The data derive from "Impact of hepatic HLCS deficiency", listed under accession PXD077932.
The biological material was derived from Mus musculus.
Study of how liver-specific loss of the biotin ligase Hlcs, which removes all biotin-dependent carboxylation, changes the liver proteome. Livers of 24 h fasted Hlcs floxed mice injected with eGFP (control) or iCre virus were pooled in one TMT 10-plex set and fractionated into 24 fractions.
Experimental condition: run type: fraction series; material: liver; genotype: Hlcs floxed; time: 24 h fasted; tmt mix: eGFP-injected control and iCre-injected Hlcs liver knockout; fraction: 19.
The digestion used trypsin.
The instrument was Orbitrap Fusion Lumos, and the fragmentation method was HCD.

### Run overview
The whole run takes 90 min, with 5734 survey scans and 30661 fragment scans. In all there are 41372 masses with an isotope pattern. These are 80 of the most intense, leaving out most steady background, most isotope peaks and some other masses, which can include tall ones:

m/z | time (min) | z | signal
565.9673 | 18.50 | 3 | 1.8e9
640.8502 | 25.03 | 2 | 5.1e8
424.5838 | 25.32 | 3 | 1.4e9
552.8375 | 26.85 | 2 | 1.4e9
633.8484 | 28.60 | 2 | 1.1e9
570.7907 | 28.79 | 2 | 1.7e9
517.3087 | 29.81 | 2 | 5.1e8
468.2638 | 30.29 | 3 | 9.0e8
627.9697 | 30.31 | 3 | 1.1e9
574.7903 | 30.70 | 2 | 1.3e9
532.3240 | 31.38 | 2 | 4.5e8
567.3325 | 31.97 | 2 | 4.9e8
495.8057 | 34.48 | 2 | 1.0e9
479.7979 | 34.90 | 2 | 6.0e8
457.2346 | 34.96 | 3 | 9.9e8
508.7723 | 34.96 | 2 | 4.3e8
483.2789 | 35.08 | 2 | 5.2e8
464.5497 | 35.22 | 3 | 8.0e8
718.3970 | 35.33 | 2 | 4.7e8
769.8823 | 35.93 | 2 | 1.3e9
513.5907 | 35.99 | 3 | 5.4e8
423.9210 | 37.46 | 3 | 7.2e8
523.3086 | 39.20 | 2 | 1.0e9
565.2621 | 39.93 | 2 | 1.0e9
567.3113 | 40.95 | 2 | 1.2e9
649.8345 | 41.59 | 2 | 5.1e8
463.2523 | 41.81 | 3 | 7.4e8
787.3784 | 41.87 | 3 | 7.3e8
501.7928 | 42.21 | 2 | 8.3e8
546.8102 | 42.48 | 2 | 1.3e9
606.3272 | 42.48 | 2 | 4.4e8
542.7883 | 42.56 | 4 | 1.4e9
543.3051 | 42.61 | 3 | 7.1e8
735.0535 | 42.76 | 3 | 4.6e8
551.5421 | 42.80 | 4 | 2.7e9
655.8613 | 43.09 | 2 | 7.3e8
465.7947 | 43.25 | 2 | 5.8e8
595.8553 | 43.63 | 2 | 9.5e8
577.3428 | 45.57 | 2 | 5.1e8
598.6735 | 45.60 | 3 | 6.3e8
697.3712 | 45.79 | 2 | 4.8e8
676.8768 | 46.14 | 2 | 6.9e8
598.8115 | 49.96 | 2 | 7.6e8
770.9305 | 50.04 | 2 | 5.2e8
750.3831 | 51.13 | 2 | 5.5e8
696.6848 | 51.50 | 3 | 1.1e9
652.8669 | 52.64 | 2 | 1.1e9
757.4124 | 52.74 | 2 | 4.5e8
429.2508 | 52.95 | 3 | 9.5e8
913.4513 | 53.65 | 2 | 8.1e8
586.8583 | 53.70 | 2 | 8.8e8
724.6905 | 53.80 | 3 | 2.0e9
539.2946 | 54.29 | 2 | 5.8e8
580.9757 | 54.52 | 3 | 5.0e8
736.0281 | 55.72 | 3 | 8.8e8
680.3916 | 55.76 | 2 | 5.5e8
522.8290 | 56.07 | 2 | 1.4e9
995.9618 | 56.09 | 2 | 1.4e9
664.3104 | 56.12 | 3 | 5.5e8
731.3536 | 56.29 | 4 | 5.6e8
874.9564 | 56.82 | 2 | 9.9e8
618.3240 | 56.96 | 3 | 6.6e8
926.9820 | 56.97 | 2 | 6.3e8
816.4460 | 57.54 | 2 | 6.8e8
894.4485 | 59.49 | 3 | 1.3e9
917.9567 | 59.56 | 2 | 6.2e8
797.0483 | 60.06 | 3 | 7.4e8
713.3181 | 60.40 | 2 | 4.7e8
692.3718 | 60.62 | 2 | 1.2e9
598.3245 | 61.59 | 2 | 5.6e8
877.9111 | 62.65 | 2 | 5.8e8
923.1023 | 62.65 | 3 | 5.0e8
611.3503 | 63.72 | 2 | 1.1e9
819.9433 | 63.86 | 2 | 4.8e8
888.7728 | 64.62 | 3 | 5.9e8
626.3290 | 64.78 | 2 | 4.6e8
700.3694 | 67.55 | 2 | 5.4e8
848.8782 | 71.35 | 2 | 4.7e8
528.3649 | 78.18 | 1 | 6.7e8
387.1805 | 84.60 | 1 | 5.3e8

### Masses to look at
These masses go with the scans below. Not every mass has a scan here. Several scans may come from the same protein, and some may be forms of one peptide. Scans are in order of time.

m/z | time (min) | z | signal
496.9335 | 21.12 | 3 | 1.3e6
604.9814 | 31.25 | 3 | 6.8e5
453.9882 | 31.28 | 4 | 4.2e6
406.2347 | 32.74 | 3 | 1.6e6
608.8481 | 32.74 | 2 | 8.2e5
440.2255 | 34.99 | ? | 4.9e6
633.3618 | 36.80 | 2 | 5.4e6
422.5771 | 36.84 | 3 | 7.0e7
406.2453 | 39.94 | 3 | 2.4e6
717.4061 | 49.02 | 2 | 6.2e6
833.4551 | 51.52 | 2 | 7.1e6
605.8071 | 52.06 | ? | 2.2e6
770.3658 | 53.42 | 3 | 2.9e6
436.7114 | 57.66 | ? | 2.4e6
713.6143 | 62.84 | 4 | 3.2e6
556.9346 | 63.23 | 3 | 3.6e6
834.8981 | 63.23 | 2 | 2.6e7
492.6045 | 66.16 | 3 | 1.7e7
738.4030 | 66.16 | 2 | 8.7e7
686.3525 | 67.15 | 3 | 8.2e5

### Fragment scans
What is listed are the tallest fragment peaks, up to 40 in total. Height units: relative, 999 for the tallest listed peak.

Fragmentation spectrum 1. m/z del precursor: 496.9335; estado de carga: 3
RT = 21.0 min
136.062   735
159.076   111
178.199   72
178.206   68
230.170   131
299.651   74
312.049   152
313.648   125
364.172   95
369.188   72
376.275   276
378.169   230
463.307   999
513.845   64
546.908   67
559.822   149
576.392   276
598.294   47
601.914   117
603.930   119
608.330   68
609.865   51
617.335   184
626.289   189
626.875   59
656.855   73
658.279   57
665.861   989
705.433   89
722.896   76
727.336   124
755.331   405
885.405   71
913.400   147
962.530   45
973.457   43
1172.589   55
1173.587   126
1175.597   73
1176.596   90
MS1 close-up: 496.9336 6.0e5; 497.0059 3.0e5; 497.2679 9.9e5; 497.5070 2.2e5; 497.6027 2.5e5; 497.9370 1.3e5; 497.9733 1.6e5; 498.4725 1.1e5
Ions assigned: 376.275: y1; 463.307: y2; 576.392: y3; 705.433: y4; 962.530: y6; 559.822: y7^2; 617.335: y8^2; 665.861: y9^2; 159.076: b2; 913.400: b8; 608.330: y8-H2O^2; 656.855: y9-H2O^2; 885.405: a8; 369.188: int. PDR; 626.289: int. PDRQE; 755.331: int. PDRQEE; 230.170: cleaved tag
Best hit: SAPDRQEEISK[+229.1629] (0.99)

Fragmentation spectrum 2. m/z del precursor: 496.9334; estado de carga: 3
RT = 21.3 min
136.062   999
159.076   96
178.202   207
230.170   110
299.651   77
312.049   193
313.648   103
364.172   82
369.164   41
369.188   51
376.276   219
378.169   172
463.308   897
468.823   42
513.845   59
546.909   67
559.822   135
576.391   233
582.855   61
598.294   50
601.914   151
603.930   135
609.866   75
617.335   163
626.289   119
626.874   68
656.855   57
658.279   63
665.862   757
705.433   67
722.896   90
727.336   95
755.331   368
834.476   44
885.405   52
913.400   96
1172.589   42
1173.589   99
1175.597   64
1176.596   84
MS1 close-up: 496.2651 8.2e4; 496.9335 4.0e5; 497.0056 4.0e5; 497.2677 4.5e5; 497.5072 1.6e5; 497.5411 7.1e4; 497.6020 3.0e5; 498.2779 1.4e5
The same precursor as scan 1 and at about the same time. The peaks in common include scan 1's b8, y1, y2, y3, y4, y7^2, y8^2 and y9^2.
Ions assigned: 376.276: y1; 463.308: y2; 576.391: y3; 705.433: y4; 834.476: y5; 559.822: y7^2; 617.335: y8^2; 665.862: y9^2; 159.076: b2; 913.400: b8; 656.855: y9-H2O^2; 885.405: a8; 369.188: int. PDR; 626.289: int. PDRQE; 755.331: int. PDRQEE; 230.170: cleaved tag
Best hit: SAPDRQEEISK[+229.1629] (0.99)

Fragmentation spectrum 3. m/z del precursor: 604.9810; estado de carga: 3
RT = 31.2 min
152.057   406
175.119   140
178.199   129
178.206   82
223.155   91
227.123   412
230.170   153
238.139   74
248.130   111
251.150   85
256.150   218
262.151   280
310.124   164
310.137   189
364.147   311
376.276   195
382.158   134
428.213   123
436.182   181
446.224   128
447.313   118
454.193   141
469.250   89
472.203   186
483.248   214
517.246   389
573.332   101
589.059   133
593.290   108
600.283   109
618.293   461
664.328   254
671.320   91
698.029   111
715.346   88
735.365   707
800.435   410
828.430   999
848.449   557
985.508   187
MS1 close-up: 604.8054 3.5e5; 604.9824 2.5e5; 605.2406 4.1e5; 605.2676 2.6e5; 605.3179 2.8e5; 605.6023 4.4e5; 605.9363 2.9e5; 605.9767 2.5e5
Ions assigned: 175.119: y1; 593.290: y5; 664.328: y6; 735.365: y7; 848.449: y8; 985.508: y9; 517.246: b3; 618.293: b4; 715.346: b5; 828.430: b6; 483.248: b7^2; 600.283: b4-H2O; 800.435: a6; 223.155: int. LH-CO; 251.150: int. LH; 230.170: cleaved tag
Best hit: [+229.1629]-GDDTPLHLAASHGHR (0.99)

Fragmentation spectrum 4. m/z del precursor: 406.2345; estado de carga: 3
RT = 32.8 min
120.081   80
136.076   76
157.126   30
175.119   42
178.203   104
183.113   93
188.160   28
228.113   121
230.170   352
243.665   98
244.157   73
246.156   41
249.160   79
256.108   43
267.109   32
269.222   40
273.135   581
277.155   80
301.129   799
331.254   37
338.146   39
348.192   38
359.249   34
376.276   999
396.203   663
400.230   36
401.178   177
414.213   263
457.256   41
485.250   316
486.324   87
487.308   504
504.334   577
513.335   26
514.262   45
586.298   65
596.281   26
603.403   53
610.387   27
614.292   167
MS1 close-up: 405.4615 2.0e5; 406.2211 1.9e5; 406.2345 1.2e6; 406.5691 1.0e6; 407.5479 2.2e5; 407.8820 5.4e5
Ions assigned: 376.276: y1; 504.334: y2; 603.403: y3; 301.129: b2; 414.213: b3; 485.250: b4; 614.292: b5; 359.249: y1-NH3; 486.324: y2-H2O; 487.308: y2-NH3; 244.157: y2-NH3^2; 396.203: b3-H2O; 596.281: b5-H2O; 273.135: a2; 457.256: a4; 586.298: a5; 400.230: precursor-H2O^3; 249.160: int. YL-CO; 277.155: int. YL; 348.192: int. YLA; 136.076: immonium Y; 230.170: cleaved tag
Best hit: HYLAEVQK[+229.1629] (0.99)

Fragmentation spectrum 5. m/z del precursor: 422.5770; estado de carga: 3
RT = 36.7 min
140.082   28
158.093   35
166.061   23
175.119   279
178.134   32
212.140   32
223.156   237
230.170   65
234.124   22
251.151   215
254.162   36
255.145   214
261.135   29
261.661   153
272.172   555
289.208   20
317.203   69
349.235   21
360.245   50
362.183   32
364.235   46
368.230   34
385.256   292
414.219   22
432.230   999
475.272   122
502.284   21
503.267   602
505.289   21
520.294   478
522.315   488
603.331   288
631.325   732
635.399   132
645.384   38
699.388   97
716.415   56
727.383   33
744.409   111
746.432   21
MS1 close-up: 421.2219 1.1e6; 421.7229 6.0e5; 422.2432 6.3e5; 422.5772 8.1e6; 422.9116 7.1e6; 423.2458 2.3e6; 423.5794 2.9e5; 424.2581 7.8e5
Ions assigned: 175.119: y1; 272.172: y2; 385.256: y3; 522.315: y4; 261.661: y4^2; 635.399: y5; 317.203: b1; 432.230: b2; 503.267: b3; 631.325: b4; 744.409: b5; 158.093: y1-NH3; 254.162: y2-H2O; 255.145: y2-NH3; 368.230: y3-NH3; 505.289: y4-NH3; 746.432: y6-NH3; 414.219: b2-H2O; 727.383: b5-NH3; 289.208: a1; 603.331: a4; 716.415: a5; 223.156: int. IH-CO; 251.151: int. IH; 364.235: int. IHI; 230.170: cleaved tag
Best hit: [+229.1629]-SDAQIHIPR (0.99)

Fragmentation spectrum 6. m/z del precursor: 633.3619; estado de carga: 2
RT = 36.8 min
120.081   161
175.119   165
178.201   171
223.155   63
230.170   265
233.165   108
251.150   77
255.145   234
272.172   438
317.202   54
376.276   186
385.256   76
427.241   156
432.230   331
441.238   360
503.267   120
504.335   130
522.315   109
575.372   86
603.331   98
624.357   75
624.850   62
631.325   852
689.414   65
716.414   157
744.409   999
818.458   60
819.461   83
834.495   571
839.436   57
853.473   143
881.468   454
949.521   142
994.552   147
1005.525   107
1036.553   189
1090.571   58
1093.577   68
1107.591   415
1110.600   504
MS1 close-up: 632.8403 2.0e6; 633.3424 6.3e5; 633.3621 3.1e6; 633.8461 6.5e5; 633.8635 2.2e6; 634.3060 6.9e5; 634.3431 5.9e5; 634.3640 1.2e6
Same neutral mass as scan 5, in a different charge state and at about the same time. Shared peaks include scan 5's b2, b3, b4, b5, y1, y2, y3 and y4.
Ions assigned: 175.119: y1; 272.172: y2; 385.256: y3; 522.315: y4; 834.495: y7; 949.521: y8; 317.202: b1; 432.230: b2; 503.267: b3; 631.325: b4; 744.409: b5; 881.468: b6; 441.238: b6^2; 994.552: b7; 255.145: y2-NH3; 603.331: a4; 716.414: a5; 853.473: a6; 624.357: precursor-H2O^2; 624.850: precursor-NH3^2; 223.155: int. IH-CO; 251.150: int. IH; 230.170: cleaved tag
Best hit: [+229.1629]-SDAQIHIPR (0.99)

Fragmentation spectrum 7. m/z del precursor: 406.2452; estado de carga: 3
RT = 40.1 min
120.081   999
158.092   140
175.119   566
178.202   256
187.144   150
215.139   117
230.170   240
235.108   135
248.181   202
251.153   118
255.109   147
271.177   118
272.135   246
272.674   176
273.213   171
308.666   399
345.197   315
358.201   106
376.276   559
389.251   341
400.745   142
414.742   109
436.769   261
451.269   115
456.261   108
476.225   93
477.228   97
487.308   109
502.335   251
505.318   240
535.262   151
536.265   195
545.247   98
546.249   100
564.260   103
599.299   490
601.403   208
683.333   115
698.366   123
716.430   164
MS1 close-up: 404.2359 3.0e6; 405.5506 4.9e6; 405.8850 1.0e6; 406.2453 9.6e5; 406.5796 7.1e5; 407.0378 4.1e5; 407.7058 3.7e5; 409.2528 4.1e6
Ions assigned: 175.119: y1; 389.251: y3; 502.335: y4; 601.403: y5; 716.430: y6; 436.769: y7^2; 345.197: b1; 251.153: b2^2; 308.666: b3^2; 358.201: b4^2; 414.742: b5^2; 158.092: y1-NH3; 271.177: y2-NH3; 599.299: b3-NH3; 698.366: b4-NH3; 456.261: b6-H2O^2; 187.144: int. IT-CO; 215.139: int. IT; 272.135: int. RD; 230.170: cleaved tag
Best hit: [+229.1629]-N[+0.9840]RDVITLR (0.99)

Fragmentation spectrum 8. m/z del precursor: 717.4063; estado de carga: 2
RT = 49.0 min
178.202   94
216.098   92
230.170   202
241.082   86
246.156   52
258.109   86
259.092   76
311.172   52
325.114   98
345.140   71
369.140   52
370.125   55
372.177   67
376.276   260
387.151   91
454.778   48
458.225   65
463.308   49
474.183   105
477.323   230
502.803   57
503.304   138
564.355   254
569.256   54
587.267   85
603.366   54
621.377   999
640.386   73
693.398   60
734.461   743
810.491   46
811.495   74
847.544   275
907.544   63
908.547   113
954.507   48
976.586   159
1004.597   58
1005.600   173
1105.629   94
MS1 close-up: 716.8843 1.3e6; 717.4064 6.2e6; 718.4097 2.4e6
Ions assigned: 376.276: y1; 477.323: y2; 564.355: y3; 621.377: y4; 734.461: y5; 847.544: y6; 976.586: y7; 1105.629: y8; 458.225: b4; 587.267: b5; 603.366: y4-H2O; 311.172: b3-H2O; 569.256: b5-H2O; 216.098: int. SQ; 241.082: int. EE-H2O; 258.109: int. QE; 259.092: int. EE; 345.140: int. SQE; 369.140: int. QEE-H2O; 372.177: int. EEI; 387.151: int. QEE; 474.183: int. SQEE; 230.170: cleaved tag
Best hit: LSQEEILGSTK[+229.1629] (0.99)

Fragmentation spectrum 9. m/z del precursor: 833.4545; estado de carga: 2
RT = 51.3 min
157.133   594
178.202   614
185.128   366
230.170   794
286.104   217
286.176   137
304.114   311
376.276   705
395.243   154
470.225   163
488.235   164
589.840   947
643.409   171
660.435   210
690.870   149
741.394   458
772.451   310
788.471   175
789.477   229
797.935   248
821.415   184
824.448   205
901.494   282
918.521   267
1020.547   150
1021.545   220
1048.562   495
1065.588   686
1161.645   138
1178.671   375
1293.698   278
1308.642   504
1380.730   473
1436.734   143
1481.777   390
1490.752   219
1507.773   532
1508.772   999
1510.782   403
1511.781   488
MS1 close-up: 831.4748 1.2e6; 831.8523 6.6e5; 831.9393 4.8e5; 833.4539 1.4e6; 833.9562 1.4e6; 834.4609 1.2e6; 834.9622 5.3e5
Ions assigned: 376.276: y1; 660.435: y3; 789.477: y4; 918.521: y5; 1065.588: y6; 1178.671: y7; 589.840: y7^2; 1293.698: y8; 1380.730: y9; 690.870: y9^2; 1481.777: y10; 741.394: y10^2; 797.935: y11^2; 185.128: b2; 286.176: b3; 488.235: b5; 643.409: y3-NH3; 772.451: y4-NH3; 901.494: y5-NH3; 1048.562: y6-NH3; 1161.645: y7-NH3; 470.225: b5-H2O; 157.133: a2; 824.448: precursor-H2O^2; 286.104: int. TSD-H2O; 304.114: int. TSD; 230.170: cleaved tag
Best hit: ALTSDIFEEQRK[+229.1629] (0.99)

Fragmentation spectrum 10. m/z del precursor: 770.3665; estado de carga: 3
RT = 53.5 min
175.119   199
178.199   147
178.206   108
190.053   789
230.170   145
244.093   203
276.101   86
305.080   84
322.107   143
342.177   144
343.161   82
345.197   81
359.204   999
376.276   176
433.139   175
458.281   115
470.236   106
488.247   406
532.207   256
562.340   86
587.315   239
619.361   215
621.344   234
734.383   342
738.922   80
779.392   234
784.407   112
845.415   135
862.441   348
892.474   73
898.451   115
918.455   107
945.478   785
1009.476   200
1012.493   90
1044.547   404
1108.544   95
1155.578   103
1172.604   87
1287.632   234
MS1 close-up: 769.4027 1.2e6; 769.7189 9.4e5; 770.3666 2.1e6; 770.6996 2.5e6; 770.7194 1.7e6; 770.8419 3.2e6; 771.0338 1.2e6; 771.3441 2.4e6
Ions assigned: 376.276: y1; 562.340: y3; 619.361: y4; 779.392: y5; 892.474: y6; 345.197: b1; 458.281: b2; 621.344: b3; 784.407: b4; 898.451: b5; 1012.493: b6; 230.170: cleaved tag
Best hit: [+229.1629]-DIYYNNM[+15.9949]EEIC[+57.0215]GGEK[+229.1629] (0.99)

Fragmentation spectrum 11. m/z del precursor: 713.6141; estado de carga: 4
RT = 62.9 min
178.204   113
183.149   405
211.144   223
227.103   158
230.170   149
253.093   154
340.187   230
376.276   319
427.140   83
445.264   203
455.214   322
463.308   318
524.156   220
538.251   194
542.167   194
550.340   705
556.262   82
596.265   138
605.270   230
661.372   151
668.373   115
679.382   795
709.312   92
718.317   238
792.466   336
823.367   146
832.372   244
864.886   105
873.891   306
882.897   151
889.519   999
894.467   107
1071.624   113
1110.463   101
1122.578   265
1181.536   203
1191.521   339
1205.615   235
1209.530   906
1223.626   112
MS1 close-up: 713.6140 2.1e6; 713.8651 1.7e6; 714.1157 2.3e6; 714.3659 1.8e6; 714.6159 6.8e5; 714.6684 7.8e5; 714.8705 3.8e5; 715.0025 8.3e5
Ions assigned: 376.276: y1; 463.308: y2; 550.340: y3; 679.382: y4; 792.466: y5; 889.519: y6; 445.264: y6^2; 427.140: b3; 542.167: b4; 1110.463: b9; 1209.530: b10; 605.270: b10^2; 718.317: b12^2; 832.372: b14^2; 882.897: b15^2; 661.372: y4-H2O; 524.156: b4-H2O; 1191.521: b10-H2O; 596.265: b10-H2O^2; 709.312: b12-H2O^2; 823.367: b14-H2O^2; 873.891: b15-H2O^2; 1181.536: a10; 183.149: int. PL-CO; 211.144: int. PL; 227.103: int. PE; 253.093: int. HD; 340.187: int. PEL; 455.214: int. PELD; 556.262: int. PELDT; 668.373: int. PSDRLV; 230.170: cleaved tag
Best hit: EC[+57.0215]HDPSDRLVPELDTVVPLESSK[+229.1629] (0.99)

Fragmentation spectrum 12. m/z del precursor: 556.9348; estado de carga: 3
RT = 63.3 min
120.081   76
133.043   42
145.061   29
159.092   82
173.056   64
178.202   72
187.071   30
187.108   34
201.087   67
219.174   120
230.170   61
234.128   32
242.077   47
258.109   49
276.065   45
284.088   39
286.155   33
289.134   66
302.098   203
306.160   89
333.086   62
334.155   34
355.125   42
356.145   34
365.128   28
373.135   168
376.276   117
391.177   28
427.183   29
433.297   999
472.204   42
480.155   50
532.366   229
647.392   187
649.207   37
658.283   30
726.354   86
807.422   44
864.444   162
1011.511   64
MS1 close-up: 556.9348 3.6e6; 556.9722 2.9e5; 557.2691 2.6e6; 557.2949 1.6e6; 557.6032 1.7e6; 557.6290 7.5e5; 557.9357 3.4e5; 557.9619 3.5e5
Ions assigned: 376.276: y1; 433.297: y2; 532.366: y3; 647.392: y4; 807.422: y5; 864.444: y6; 1011.511: y7; 173.056: b2; 302.098: b3; 373.135: b4; 472.204: b5; 658.283: b6; 284.088: b3-H2O; 355.125: b4-H2O; 145.061: a2; 187.071: int. GE; 201.087: int. EA; 258.109: int. GEA; 276.065: int. C[+57.0215]D; 286.155: int. VW; 306.160: int. WF-CO; 333.086: int. GC[+57.0215]D; 334.155: int. WF; 365.128: int. FGC[+57.0215]; 391.177: int. WFG; 480.155: int. FGC[+57.0215]D; 120.081: immonium F; 133.043: immonium C(cam); 159.092: immonium W; 230.170: cleaved tag
Best hit: DGEAVWFGC[+57.0215]DVGK[+229.1629] (0.99)

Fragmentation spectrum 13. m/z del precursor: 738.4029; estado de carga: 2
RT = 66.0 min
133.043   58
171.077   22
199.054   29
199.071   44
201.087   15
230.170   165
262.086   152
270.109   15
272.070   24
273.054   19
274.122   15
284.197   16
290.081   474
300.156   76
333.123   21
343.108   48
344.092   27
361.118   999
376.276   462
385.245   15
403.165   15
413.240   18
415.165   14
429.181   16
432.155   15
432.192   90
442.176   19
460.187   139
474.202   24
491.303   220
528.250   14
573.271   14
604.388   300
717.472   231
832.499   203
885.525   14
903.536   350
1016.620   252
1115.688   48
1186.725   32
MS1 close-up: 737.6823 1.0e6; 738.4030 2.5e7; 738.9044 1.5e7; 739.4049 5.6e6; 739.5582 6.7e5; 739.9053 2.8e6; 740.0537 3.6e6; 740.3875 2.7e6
Ions assigned: 376.276: y1; 491.303: y2; 604.388: y3; 717.472: y4; 832.499: y5; 903.536: y6; 1016.620: y7; 1115.688: y8; 1186.725: y9; 290.081: b2; 361.118: b3; 460.187: b4; 573.271: b5; 885.525: y6-H2O; 272.070: b2-H2O; 343.108: b3-H2O; 442.176: b4-H2O; 133.043: a1; 262.086: a2; 333.123: a3; 432.192: a4; 201.087: int. EA; 284.197: int. AVI; 300.156: int. EAV; 413.240: int. EAVI; 230.170: cleaved tag
Best hit: C[+57.0215]EAVIADILDK[+229.1629] (0.99)

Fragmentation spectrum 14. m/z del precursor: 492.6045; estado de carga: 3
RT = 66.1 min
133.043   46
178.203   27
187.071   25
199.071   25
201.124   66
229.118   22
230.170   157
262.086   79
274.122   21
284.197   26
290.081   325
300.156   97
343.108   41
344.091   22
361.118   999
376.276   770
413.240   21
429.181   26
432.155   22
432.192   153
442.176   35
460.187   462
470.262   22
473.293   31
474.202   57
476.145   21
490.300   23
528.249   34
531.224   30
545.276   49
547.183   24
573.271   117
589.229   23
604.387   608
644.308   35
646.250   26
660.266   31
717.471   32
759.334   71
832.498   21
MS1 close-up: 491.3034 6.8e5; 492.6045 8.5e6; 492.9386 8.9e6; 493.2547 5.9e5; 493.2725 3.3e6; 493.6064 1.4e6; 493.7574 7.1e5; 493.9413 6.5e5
Same neutral mass as scan 13, in a different charge state and at about the same time. Shared peaks include that scan's b2, b3, b4, b5, y1, y3, y4 and y5.
Ions assigned: 376.276: y1; 604.387: y3; 717.471: y4; 832.498: y5; 290.081: b2; 361.118: b3; 460.187: b4; 573.271: b5; 644.308: b6; 759.334: b7; 473.293: y2-H2O; 343.108: b3-H2O; 442.176: b4-H2O; 133.043: a1; 262.086: a2; 432.192: a4; 545.276: a5; 187.071: int. AD; 201.124: int. DI-CO; 229.118: int. DI; 284.197: int. AVI; 300.156: int. EAV; 413.240: int. EAVI; 230.170: cleaved tag
Best hit: C[+57.0215]EAVIADILDK[+229.1629] (0.99)

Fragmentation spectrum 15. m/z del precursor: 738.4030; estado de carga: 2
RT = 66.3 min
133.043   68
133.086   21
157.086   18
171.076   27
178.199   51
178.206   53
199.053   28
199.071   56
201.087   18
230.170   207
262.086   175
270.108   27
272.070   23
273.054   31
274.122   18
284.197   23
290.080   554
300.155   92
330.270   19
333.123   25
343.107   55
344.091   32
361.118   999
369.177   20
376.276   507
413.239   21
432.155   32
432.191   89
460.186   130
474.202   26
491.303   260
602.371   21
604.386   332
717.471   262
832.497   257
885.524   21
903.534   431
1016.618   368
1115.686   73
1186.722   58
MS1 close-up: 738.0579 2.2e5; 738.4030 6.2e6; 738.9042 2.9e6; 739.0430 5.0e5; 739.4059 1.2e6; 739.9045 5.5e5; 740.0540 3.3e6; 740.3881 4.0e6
Same precursor as scan 13 and at about the same time. Shared peaks include scan 13's y2, y3, y4, y5, y6, y7, y8 and y9.
Ions assigned: 376.276: y1; 491.303: y2; 604.386: y3; 717.471: y4; 832.497: y5; 903.534: y6; 1016.618: y7; 1115.686: y8; 1186.722: y9; 290.080: b2; 361.118: b3; 460.186: b4; 885.524: y6-H2O; 272.070: b2-H2O; 343.107: b3-H2O; 133.043: a1; 262.086: a2; 333.123: a3; 432.191: a4; 201.087: int. EA; 284.197: int. AVI; 300.155: int. EAV; 413.239: int. EAVI; 230.170: cleaved tag
Best hit: C[+57.0215]EAVIADILDK[+229.1629] (0.99)

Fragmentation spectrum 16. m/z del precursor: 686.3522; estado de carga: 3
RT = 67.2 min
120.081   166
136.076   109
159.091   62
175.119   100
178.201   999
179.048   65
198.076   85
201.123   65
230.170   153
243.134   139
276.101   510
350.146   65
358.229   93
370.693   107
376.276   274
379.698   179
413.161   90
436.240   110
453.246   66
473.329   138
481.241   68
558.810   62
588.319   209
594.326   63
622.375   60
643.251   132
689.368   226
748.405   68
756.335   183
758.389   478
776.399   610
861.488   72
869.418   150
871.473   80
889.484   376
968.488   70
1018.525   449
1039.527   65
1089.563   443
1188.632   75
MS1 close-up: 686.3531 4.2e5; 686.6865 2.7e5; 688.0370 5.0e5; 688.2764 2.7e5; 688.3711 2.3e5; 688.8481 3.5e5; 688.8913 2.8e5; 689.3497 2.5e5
Ions assigned: 179.048: y1; 276.101: y2; 413.161: y3; 643.251: y5; 756.335: y6; 869.418: y7; 968.488: y8; 1039.527: y9; 358.229: b1; 588.319: b3; 689.368: b4; 776.399: b5; 889.484: b6; 1018.525: b7; 1089.563: b8; 1188.632: b9; 758.389: b5-H2O; 871.473: b6-H2O; 748.405: a5; 861.488: a6; 201.123: int. SL; 243.134: int. LE; 481.241: int. LETH; 230.170: cleaved tag
Best hit: [+229.1629]-QTETSLEAVLLETHPC[+57.0215] (0.99)

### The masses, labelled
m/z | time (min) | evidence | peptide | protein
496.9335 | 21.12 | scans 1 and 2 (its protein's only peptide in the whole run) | SAPDRQEEISK[+229.1629] | Ago2 (rests on one peptide)
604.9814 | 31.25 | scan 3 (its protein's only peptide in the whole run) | [+229.1629]-GDDTPLHLAASHGHR | Ilk (rests on one peptide)
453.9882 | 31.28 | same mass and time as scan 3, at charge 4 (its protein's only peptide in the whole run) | [+229.1629]-GDDTPLHLAASHGHR | Ilk (rests on one peptide)
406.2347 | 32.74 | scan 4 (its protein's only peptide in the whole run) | HYLAEVQK[+229.1629] | Chkb (rests on one peptide)
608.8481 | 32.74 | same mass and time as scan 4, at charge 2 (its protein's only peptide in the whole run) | HYLAEVQK[+229.1629] | Chkb (rests on one peptide)
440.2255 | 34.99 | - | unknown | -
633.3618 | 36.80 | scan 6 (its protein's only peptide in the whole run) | [+229.1629]-SDAQIHIPR | Serpina1d (rests on one peptide)
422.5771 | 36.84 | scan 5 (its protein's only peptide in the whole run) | [+229.1629]-SDAQIHIPR | Serpina1d (rests on one peptide)
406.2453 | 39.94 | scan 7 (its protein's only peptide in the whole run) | [+229.1629]-N[+0.9840]RDVITLR | Stard10 (rests on one peptide)
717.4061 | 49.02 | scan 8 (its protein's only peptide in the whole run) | LSQEEILGSTK[+229.1629] | Klc4 (rests on one peptide)
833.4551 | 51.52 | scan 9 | ALTSDIFEEQRK[+229.1629] | Nqo2
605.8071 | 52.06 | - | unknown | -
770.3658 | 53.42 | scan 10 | [+229.1629]-DIYYNNM[+15.9949]EEIC[+57.0215]GGEK[+229.1629] | Atl3
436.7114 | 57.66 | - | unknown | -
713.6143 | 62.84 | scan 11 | EC[+57.0215]HDPSDRLVPELDTVVPLESSK[+229.1629] | Pccb
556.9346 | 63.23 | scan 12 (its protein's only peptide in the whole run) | DGEAVWFGC[+57.0215]DVGK[+229.1629] | Blmh (rests on one peptide)
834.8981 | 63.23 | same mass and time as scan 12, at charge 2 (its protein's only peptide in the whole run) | DGEAVWFGC[+57.0215]DVGK[+229.1629] | Blmh (rests on one peptide)
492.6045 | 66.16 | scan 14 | C[+57.0215]EAVIADILDK[+229.1629] | Hsd17b4
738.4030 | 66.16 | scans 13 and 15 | C[+57.0215]EAVIADILDK[+229.1629] | Hsd17b4
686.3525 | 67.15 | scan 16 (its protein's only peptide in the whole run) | [+229.1629]-QTETSLEAVLLETHPC[+57.0215] | Psmg1 (rests on one peptide)